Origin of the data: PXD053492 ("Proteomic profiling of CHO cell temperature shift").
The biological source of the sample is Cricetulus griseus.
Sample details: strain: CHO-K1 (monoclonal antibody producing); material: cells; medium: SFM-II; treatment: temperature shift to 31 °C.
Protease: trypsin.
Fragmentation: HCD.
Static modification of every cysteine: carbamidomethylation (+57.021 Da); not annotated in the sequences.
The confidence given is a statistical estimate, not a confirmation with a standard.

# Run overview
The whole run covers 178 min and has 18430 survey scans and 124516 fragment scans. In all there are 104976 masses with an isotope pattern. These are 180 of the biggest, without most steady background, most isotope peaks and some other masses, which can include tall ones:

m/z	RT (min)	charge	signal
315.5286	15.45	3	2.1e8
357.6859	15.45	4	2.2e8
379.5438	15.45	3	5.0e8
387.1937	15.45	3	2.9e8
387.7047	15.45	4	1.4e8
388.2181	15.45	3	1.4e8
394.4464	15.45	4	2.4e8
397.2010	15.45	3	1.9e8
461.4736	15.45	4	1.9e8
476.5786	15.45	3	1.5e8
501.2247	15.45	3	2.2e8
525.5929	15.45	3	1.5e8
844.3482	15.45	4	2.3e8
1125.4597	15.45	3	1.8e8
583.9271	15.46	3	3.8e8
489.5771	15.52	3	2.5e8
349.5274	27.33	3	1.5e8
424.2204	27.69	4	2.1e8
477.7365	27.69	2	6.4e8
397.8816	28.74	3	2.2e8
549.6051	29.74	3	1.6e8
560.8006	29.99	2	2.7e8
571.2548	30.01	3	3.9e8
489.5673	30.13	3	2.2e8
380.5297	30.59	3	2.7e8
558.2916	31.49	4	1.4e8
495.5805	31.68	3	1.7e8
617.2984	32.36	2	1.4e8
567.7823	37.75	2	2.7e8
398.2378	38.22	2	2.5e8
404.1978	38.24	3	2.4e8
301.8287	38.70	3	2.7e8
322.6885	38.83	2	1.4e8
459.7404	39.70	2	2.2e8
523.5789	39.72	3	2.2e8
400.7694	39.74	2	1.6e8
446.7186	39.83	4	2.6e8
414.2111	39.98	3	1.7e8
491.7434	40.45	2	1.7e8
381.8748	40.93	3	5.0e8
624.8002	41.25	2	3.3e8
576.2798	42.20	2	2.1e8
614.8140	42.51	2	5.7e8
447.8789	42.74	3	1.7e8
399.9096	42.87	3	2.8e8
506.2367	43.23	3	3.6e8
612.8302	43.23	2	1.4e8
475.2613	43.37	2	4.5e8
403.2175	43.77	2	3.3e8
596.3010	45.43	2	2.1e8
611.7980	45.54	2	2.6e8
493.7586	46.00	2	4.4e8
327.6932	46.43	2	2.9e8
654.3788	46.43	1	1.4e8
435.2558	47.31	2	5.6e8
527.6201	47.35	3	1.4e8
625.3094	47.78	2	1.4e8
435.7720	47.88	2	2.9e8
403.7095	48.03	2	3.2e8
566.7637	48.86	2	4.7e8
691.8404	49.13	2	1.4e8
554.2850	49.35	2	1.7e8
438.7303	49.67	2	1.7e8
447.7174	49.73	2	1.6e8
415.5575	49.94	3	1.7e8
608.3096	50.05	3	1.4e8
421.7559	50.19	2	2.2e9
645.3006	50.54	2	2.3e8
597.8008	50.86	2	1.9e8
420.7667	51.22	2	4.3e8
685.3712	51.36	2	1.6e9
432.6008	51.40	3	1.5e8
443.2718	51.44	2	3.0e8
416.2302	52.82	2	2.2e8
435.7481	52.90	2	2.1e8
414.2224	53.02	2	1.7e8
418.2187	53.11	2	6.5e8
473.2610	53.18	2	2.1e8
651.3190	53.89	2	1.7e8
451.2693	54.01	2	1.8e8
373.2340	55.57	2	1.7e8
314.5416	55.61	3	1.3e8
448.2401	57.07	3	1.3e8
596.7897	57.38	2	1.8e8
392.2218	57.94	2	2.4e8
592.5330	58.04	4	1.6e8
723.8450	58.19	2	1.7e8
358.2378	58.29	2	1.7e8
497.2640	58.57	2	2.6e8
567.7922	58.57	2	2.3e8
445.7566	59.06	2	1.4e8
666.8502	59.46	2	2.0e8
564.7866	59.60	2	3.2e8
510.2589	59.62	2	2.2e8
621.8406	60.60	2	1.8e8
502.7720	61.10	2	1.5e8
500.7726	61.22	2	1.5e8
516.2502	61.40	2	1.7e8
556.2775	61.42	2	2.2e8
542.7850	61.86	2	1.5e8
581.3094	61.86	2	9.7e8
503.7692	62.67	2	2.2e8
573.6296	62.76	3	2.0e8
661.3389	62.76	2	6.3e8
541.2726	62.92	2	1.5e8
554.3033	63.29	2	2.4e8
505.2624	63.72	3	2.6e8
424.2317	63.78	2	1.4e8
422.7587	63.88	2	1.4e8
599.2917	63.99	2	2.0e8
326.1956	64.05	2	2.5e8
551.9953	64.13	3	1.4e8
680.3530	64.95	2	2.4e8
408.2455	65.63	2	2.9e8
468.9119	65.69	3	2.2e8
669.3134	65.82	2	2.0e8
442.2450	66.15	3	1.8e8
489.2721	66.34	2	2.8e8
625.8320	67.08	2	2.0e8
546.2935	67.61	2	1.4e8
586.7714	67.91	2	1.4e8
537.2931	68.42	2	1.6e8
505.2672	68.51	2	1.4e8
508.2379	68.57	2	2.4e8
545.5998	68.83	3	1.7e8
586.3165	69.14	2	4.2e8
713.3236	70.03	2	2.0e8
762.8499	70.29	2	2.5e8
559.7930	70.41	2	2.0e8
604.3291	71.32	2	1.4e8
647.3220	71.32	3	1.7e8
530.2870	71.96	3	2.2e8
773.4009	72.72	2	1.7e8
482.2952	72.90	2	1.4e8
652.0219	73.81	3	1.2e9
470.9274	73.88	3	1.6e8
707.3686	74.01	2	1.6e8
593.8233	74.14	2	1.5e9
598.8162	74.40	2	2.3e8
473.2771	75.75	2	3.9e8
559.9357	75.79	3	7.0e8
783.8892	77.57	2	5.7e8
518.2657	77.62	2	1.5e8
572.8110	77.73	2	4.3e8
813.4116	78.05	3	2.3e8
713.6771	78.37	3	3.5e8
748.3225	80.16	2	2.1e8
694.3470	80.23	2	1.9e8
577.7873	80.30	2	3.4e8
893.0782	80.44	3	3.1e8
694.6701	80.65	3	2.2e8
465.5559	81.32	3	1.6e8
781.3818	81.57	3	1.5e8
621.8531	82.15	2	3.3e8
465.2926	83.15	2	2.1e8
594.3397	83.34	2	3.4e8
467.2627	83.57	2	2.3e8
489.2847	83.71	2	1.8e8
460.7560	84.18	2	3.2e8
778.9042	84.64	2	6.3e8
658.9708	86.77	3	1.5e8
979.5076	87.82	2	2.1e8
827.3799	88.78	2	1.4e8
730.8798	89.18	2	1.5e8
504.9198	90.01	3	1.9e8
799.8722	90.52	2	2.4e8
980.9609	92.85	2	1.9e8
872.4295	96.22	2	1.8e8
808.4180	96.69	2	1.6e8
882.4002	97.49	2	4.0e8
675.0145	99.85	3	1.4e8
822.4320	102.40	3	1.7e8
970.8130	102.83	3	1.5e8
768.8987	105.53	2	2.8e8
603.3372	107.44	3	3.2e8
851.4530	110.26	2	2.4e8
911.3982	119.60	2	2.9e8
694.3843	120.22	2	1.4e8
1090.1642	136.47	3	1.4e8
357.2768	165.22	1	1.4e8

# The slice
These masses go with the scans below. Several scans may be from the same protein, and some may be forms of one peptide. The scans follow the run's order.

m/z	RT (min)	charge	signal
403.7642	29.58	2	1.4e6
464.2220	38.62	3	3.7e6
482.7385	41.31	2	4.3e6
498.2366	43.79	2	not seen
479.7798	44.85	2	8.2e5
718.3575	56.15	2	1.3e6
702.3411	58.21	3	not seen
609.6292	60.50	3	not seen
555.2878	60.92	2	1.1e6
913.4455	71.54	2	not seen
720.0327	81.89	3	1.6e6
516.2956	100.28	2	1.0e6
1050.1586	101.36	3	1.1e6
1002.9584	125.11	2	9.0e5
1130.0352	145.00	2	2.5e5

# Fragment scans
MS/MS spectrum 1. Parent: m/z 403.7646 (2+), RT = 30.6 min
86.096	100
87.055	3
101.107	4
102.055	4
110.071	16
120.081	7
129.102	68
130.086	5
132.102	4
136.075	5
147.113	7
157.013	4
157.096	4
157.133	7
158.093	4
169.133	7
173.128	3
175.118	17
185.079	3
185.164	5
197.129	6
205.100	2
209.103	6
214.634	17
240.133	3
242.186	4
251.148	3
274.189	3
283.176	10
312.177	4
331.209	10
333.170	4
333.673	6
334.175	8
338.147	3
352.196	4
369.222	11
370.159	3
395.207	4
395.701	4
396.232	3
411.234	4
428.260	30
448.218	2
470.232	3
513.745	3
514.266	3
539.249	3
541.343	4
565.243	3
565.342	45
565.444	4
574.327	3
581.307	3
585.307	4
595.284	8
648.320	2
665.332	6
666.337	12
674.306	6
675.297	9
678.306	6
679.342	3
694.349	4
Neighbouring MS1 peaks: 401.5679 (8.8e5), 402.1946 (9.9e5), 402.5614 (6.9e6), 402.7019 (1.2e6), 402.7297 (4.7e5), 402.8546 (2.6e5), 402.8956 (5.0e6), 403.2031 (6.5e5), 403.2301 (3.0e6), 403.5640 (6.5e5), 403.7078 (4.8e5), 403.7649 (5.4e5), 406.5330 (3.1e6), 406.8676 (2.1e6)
Best hit: KIPVPPR - 50%
Matched peaks:
86.096  immonium L/I
101.107  a1
158.093  y1-NH3
175.118  y1
242.186  b2
283.176  y5^2+
352.196  y3-NH3
369.222  y3
565.342  y5
Likely also present: KGHAVGDIPGVR/3 at m/z 402.56, with y3 331.209, y4 428.260, y5 541.343, b7 665.332

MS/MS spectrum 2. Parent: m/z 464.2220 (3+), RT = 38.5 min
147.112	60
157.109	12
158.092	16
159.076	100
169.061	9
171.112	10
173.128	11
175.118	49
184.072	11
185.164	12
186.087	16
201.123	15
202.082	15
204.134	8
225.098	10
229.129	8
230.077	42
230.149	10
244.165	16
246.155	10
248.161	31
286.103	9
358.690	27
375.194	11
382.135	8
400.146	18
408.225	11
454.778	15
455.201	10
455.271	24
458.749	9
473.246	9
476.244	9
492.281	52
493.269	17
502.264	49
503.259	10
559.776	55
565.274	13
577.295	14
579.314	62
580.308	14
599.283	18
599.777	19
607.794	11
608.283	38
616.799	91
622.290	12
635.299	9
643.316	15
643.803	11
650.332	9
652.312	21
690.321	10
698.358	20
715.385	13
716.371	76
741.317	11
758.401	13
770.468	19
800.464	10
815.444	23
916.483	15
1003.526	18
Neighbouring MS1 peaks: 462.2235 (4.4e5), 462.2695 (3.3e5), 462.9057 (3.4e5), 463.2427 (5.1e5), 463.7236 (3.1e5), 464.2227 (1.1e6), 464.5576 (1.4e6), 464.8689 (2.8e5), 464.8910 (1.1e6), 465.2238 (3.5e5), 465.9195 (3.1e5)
Best hit: SANDSTVHSPFTK - 99%
Matched peaks:
147.112  y1
158.092  int. AN-CO
159.076  b2
173.128  int. TV-CO
186.087  int. AN
201.123  int. TV
202.082  int. ND-CO
225.098  int. HS
230.077  int. ND
230.149  y2-H2O
248.161  y2
358.690  y6^2+
408.225  y7^2+
458.749  y8^2+
492.281  y4
502.264  y9^2+
559.776  y10^2+
579.314  y5
607.794  y11-H2O^2+
608.283  y11-NH3^2+
616.799  y11^2+
643.316  y12-H2O^2+
643.803  y12-NH3^2+
652.312  y12^2+
698.358  y6-H2O
716.371  y6
815.444  y7
916.483  y8
1003.526  y9

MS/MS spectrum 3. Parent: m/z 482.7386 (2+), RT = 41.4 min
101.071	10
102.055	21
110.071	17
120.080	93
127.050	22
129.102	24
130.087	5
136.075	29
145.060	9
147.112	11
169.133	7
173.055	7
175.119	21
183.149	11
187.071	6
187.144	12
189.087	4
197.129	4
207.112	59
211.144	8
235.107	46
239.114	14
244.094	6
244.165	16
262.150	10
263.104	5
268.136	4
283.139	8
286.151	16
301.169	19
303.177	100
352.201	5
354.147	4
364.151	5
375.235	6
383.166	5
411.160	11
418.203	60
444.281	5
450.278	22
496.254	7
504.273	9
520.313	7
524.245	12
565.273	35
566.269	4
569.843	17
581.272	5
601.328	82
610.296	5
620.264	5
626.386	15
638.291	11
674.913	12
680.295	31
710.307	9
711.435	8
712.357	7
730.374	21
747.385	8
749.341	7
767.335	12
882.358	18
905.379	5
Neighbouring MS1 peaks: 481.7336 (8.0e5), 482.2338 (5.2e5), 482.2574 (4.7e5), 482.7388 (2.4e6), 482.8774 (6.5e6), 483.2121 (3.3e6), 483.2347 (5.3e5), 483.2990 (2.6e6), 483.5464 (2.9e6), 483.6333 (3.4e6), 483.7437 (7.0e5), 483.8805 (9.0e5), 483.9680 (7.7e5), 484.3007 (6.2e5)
Best hit: AYEPEISR - 99%
Matched peaks:
102.055  immonium E
136.075  immonium Y
175.119  y1
207.112  a2
235.107  b2
262.150  y2
301.169  y5^2+
364.151  b3
375.235  y3
504.273  y4
601.328  y5
712.357  y6-H2O
730.374  y6

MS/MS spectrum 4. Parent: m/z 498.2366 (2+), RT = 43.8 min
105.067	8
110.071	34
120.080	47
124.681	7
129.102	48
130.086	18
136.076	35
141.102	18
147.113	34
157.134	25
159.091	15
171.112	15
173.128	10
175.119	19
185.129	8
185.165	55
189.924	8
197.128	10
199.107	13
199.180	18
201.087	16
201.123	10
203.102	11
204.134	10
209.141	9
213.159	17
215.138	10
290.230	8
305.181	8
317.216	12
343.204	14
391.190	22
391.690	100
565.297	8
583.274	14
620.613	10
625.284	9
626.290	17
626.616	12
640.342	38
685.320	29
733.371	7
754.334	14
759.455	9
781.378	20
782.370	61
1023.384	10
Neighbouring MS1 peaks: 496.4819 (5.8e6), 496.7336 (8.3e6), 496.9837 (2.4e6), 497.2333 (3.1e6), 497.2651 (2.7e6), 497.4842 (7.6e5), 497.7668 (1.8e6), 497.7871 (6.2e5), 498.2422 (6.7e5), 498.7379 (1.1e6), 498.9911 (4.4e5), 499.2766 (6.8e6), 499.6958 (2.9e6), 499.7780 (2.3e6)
Best hit: none found

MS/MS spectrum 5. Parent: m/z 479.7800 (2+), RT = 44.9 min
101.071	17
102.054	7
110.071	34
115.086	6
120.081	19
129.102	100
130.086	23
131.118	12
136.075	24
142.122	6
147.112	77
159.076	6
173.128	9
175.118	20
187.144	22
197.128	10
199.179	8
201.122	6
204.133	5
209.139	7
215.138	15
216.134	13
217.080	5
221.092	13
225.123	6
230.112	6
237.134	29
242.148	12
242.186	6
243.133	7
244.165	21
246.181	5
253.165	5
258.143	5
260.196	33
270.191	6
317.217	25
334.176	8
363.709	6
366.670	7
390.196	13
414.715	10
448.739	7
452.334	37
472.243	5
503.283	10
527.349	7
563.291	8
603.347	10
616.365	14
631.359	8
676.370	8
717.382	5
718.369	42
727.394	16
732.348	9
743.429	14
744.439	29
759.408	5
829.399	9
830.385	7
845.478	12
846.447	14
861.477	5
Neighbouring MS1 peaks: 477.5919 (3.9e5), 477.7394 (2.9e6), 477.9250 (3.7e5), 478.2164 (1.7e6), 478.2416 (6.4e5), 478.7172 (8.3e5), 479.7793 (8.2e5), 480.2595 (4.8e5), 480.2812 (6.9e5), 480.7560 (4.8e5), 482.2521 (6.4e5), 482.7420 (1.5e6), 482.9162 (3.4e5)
Best hit: LTQLINEK - 99%
Matched peaks:
101.071  immonium Q
102.054  immonium E
129.102  y1-H2O
130.086  y1-NH3
147.112  y1
187.144  a2
197.128  b2-H2O
215.138  b2
258.143  y2-H2O
363.709  y6-H2O^2+
390.196  y3
503.283  y4
616.365  y5
727.394  y6-NH3
845.478  y7

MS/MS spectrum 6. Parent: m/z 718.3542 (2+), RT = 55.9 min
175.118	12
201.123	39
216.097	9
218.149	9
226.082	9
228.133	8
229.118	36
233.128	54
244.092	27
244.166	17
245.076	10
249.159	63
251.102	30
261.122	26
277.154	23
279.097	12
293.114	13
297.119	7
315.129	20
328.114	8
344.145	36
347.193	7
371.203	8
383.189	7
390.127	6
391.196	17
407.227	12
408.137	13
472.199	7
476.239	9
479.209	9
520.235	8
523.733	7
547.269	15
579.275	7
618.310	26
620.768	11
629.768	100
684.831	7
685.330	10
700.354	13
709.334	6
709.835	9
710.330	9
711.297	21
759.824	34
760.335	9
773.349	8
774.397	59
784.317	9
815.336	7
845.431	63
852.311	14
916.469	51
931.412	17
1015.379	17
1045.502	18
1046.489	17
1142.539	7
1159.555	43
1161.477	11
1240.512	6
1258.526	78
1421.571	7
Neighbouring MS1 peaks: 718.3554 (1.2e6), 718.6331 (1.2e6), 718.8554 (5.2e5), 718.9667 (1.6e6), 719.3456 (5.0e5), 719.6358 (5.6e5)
Best hit: YLNEAAGVAAEEAK - 99%
Matched peaks:
201.123  y2-NH3
218.149  y2
228.133  int. AGV
249.159  a2
277.154  b2
297.119  int. NEA-H2O
315.129  int. NEA
347.193  y3
391.196  b3
476.239  y4
520.235  b4
547.269  y5
618.310  y6
700.354  y7-NH3
709.835  precursor-NH3^2+
774.397  y8
845.431  y9
916.469  y10
1045.502  y11
1142.539  y12-NH3
1159.555  y12
Likely also present: VEDYEPYPDDGTGHGDYPK/3 at m/z 718.63, with b2 229.118, y2 244.166, b3 344.145, y3 407.227, y5 579.275, y11 1161.477, y12 1258.526

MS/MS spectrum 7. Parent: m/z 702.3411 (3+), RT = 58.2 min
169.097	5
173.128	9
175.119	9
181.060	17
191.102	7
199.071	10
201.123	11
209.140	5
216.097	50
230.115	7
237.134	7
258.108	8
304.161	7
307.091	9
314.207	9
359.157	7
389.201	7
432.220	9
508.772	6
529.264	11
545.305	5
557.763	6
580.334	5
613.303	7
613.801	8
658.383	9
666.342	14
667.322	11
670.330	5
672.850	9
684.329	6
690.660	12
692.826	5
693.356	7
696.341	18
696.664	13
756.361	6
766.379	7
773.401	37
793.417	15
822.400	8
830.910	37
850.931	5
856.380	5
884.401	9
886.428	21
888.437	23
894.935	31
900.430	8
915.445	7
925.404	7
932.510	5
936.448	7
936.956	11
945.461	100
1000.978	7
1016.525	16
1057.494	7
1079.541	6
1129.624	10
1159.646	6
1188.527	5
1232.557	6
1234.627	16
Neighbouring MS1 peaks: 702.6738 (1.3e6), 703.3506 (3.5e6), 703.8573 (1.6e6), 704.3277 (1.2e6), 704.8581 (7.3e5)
Best hit: SQTQDSNSQLKDDLLQER - 99%
Matched peaks:
175.119  y1
199.071  b2-NH3
216.097  b2
230.115  int. QT
258.108  int. QE
304.161  y2
359.157  int. KDD
432.220  y3
508.772  y8^2+
545.305  y4
658.383  y5
672.850  y11^2+
696.341  precursor-H2O^3+
696.664  precursor-NH3^3+
773.401  y6
822.400  y14-NH3^2+
830.910  y14^2+
886.428  y15-NH3^2+
888.437  y7
894.935  y15^2+
936.448  y16-H2O^2+
936.956  y16-NH3^2+
945.461  y16^2+
1000.978  y17-NH3^2+
1016.525  y8
1129.624  y9

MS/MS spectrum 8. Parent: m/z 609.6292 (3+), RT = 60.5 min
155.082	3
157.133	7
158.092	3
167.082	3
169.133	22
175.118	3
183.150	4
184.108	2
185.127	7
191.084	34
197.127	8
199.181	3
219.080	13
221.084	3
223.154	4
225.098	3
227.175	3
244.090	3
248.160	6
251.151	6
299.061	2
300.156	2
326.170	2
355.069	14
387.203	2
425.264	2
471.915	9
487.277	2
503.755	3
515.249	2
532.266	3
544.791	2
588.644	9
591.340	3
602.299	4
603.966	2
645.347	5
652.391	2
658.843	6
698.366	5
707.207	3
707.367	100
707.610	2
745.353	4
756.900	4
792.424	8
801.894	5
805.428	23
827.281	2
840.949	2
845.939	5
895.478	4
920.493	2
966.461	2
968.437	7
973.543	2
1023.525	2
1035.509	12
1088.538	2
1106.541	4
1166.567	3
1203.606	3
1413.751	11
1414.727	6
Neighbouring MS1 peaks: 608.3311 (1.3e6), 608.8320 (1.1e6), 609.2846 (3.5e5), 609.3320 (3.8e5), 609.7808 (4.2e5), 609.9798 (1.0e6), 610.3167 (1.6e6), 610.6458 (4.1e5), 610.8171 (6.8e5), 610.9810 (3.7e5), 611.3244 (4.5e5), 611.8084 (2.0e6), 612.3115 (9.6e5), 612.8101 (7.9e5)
Best hit: QMENSTLQNEVQHLR - 90%
Matched peaks:
158.092  y1-NH3
175.118  y1
425.264  y3
503.755  y8-NH3^2+
603.966  precursor-NH3^3+
652.391  y5
895.478  y7
1023.525  y8

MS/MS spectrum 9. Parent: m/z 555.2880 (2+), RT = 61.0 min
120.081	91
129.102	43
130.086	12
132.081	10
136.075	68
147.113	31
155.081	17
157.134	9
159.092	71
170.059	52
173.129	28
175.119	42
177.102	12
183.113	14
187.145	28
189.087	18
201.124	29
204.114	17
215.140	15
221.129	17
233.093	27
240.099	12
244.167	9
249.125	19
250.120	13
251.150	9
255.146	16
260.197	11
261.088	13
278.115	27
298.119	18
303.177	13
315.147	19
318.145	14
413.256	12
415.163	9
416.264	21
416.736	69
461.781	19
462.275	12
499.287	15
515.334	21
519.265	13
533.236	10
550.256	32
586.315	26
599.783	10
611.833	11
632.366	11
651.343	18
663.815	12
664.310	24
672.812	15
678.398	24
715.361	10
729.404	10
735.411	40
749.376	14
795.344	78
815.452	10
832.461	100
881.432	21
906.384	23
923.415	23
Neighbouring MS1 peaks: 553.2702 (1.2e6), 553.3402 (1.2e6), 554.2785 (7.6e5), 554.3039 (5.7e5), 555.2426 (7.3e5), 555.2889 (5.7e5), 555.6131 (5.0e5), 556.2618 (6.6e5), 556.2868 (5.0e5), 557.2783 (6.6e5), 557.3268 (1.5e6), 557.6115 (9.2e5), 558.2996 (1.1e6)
Best hit: YNPGYVLAGR - 99%
Matched peaks:
136.075  immonium Y
175.119  y1
250.120  a2
261.088  b2-NH3
278.115  b2
303.177  y3
318.145  int. PGY
415.163  b4-NH3
416.264  y4
416.736  y8^2+
515.334  y5
678.398  y6
735.411  y7
815.452  y8-NH3
832.461  y8

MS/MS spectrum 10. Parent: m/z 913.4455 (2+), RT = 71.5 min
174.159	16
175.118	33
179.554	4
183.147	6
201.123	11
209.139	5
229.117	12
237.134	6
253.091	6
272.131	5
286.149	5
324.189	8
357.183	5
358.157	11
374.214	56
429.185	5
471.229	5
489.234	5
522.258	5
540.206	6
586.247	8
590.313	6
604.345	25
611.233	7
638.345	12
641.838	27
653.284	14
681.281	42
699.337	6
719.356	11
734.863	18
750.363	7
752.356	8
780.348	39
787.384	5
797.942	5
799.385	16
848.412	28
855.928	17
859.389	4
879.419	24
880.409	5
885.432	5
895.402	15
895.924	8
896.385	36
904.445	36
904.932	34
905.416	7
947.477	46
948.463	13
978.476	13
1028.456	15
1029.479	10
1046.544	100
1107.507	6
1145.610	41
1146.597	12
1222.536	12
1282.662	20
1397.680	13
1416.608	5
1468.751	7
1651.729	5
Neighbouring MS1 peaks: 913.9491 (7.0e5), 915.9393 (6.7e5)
Best hit: DLEADHVVVEDTTLNR - 99%
Matched peaks:
175.118  y1
201.123  a2
209.139  int. HV-CO
229.117  b2
237.134  int. HV
253.091  int. DH
272.131  y2-NH3
358.157  b3
604.345  y5
641.838  y11^2+
653.284  a6
681.281  b6
719.356  y6
734.863  y13^2+
752.356  a7
780.348  b7
799.385  y14^2+
848.412  y7
855.928  y15^2+
879.419  b8
904.445  precursor-H2O^2+
904.932  precursor-NH3^2+
947.477  y8
978.476  b9
1046.544  y9
1107.507  b10
1145.610  y10
1222.536  b11
1282.662  y11
1397.680  y12
1468.751  y13

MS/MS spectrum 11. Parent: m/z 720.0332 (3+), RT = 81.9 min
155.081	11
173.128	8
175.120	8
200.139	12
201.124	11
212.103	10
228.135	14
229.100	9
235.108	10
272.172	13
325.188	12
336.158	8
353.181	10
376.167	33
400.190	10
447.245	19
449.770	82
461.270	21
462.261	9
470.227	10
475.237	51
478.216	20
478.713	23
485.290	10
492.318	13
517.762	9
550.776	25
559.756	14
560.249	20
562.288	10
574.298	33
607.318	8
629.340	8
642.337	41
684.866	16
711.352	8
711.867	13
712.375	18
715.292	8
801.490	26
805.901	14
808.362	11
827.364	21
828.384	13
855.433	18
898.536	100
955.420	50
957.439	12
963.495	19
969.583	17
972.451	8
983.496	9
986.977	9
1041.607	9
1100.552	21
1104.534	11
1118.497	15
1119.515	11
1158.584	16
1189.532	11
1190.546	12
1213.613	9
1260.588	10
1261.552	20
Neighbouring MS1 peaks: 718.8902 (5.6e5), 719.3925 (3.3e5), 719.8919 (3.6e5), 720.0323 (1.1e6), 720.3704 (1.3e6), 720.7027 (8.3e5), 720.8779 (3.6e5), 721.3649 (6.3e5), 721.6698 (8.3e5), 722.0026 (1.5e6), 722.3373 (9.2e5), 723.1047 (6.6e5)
Best hit: FAEHNDLQYAAPGGLIGVGTK - 90%
Matched peaks:
212.103  int. PGG
228.135  int. GGL
325.188  int. PGGL
449.770  y10^2+
461.270  y5
478.216  b8^2+
485.290  y11^2+
559.756  b9^2+
801.490  y9
827.364  b7
898.536  y10
955.420  b8
969.583  y11
1118.497  b9
1189.532  b10
1190.546  b10 iso1
1260.588  b11

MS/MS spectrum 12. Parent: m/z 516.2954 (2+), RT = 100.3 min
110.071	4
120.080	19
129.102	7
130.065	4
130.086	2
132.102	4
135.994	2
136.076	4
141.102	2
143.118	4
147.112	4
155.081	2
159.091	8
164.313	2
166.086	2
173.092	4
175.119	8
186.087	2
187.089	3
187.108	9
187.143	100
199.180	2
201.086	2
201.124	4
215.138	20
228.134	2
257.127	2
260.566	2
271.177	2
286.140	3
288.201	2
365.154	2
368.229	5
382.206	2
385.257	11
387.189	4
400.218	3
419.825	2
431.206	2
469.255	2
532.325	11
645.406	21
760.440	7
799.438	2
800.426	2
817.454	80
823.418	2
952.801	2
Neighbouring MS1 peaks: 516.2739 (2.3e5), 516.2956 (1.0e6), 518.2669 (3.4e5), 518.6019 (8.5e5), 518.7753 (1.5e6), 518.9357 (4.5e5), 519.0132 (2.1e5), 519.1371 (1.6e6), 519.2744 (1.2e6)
Best hit: TLGDLFPLR - 99%
Matched peaks:
120.080  immonium F
175.119  y1
187.143  a2
215.138  b2
271.177  y2-NH3
286.140  int. LGD
288.201  y2
368.229  y3-NH3
385.257  y3
387.189  b4
532.325  y4
645.406  y5
760.440  y6
799.438  y7-H2O
800.426  y7-NH3
817.454  y7

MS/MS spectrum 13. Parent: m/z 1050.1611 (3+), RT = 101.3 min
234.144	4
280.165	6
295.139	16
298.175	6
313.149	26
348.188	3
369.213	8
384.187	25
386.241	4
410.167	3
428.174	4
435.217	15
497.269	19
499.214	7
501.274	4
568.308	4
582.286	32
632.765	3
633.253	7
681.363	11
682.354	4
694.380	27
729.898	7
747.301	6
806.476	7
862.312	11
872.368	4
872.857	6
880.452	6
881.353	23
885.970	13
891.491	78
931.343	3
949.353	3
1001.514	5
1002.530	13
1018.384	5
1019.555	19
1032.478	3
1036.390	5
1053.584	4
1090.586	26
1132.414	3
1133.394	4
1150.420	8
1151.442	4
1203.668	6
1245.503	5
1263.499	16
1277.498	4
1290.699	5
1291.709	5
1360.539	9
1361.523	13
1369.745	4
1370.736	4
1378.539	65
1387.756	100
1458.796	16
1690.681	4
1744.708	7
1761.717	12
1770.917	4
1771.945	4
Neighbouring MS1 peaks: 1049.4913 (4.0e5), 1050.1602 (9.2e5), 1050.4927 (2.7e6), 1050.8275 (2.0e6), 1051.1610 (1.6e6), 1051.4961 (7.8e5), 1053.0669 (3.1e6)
Best hit: TPSSMENDSSNLDPSQAPSLAQPLVFSNSK - 95%
Matched peaks:
234.144  y2
280.165  int. PSL-H2O
295.139  int. PSQ-H2O
298.175  int. PSL
313.149  int. PSQ
348.188  y3
369.213  int. APSL
384.187  int. PSQA
428.174  int. DPSQ
435.217  y4
497.269  int. PSLAQ
501.274  y9-H2O^2+
582.286  y5
633.253  b6
694.380  y13^2+
729.898  y14^2+
747.301  b7
885.970  y17^2+
891.491  y8
931.343  b9-H2O
949.353  b9
1002.530  y9-NH3
1018.384  b10-H2O
1019.555  y9
1036.390  b10
1090.586  y10
1132.414  b11-H2O
1133.394  b11-NH3
1150.420  b11
1203.668  y11
1245.503  b12-H2O
1290.699  y12
1291.709  y12 iso1
1360.539  b13-H2O
1361.523  b13-NH3
1369.745  y13-H2O
1370.736  y13-NH3
1378.539  b13
1387.756  y13
1458.796  y14
1690.681  b16
1761.717  b17
1770.917  y17

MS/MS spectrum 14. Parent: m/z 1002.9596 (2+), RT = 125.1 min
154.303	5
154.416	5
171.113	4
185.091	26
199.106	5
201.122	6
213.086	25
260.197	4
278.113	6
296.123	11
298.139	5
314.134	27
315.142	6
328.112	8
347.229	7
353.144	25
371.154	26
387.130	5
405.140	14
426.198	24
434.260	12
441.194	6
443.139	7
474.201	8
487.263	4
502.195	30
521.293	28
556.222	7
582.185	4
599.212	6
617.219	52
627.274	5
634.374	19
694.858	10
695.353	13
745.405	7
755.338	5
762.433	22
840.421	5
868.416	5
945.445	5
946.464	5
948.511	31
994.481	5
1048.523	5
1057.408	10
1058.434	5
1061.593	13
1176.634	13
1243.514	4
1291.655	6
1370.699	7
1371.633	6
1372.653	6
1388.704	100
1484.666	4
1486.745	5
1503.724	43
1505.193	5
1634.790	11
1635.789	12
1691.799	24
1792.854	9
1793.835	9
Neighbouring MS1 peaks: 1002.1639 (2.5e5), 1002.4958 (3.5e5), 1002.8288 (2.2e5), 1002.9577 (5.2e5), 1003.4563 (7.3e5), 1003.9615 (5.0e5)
Best hit: DPTGMDPDDIWQLSSSLK - 99%
Matched peaks:
171.113  int. PT-CO
185.091  a2
199.106  int. PT
201.122  int. LS
213.086  b2
260.197  y2
296.123  b3-H2O
314.134  b3
315.142  int. WQ
328.112  int. DPD
347.229  y3
353.144  b4-H2O
371.154  b4
405.140  int. TGMD
434.260  y4
441.194  int. PDDI
443.139  int. DPDD
474.201  a5
502.195  b5
521.293  y5
599.212  b6-H2O
617.219  b6
627.274  int. PDDIW
634.374  y6
694.858  y12^2+
745.405  y7-NH3
755.338  int. PDDIWQ
762.433  y7
945.445  y17^2+
948.511  y8
1057.408  b10
1061.593  y9
1176.634  y10
1291.655  y11
1370.699  y12-H2O
1388.704  y12
1503.724  y13
1634.790  y14
1635.789  y14 iso1
1691.799  y15
1792.854  y16

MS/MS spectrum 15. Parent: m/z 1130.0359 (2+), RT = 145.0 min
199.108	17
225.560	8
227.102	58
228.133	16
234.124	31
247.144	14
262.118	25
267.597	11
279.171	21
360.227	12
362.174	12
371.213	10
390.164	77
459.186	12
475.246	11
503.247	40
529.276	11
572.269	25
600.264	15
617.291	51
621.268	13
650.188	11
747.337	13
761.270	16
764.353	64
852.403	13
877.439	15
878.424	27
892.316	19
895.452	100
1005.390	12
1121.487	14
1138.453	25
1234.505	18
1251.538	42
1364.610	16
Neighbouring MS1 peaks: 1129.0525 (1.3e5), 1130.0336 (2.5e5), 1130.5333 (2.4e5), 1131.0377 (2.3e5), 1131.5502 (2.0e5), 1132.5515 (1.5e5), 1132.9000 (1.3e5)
Best hit: VFIMDNCEELIPEYLNFI - 90%
Matched peaks:
247.144  b2
279.171  y2
360.227  b3
390.164  int. PEY
503.247  int. IPEY
617.291  int. PEYLN
877.439  y7-H2O
878.424  y7-NH3
895.452  y7
1138.453  b9
1234.505  b10-NH3
1251.538  b10
1364.610  b11

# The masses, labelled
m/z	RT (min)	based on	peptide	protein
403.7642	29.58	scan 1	KIPVPPR (uncertain)	Eif2s3, if the peptide is right
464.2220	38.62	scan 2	SANDSTVHSPFTK	Ubap2l
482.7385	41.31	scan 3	AYEPEISR	Signal peptidase complex subunit 2 (G3IM98)
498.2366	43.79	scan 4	unlabelled	-
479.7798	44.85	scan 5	LTQLINEK	Trip11
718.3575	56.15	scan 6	YLNEAAGVAAEEAK	Xrn1
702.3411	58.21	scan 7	SQTQDSNSQLKDDLLQER	Trip11
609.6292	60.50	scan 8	QMENSTLQNEVQHLR	Trip11
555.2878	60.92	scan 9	YNPGYVLAGR	Xrn1
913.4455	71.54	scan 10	DLEADHVVVEDTTLNR	Bola2b
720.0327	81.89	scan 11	FAEHNDLQYAAPGGLIGVGTK	Eif2s3
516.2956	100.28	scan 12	TLGDLFPLR	Xrn1
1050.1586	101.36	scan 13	TPSSMENDSSNLDPSQAPSLAQPLVFSNSK	Ubap2l
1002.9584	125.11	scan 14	DPTGMDPDDIWQLSSSLK	Signal peptidase complex subunit 2 (G3IM98)
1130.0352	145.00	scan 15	VFIMDNCEELIPEYLNFI	Heat shock protein 90, alpha (cytosolic), class A member 1 (A0A8C2QHX8)

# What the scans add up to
- Scans 2 and 13: 2 peptides of Ubiquitin-associated protein 2-like isoform X29 (Ubap2l, A0A9J7JBD5). These scans cover residues 322-351 and 439-451 of its 1135 residues.
- Scans 3 and 14: 2 peptides of Signal peptidase complex subunit 2 (I79_025033, G3IM98). These scans cover residues 78-95 and 138-145 of its 157 residues.
- Scans 5, 7 and 8: 3 peptides of Thyroid hormone receptor interactor 11 (Trip11, A0A8C2LRS5). These scans cover residues 628-645, 804-811 and 1555-1569 of its 1977 residues.
- Scans 6, 9 and 12: 3 peptides of 5'-3' exoribonuclease 1 (Xrn1, G3GSY8). These scans cover residues 369-382, 848-856 and 911-920 of its 1726 residues.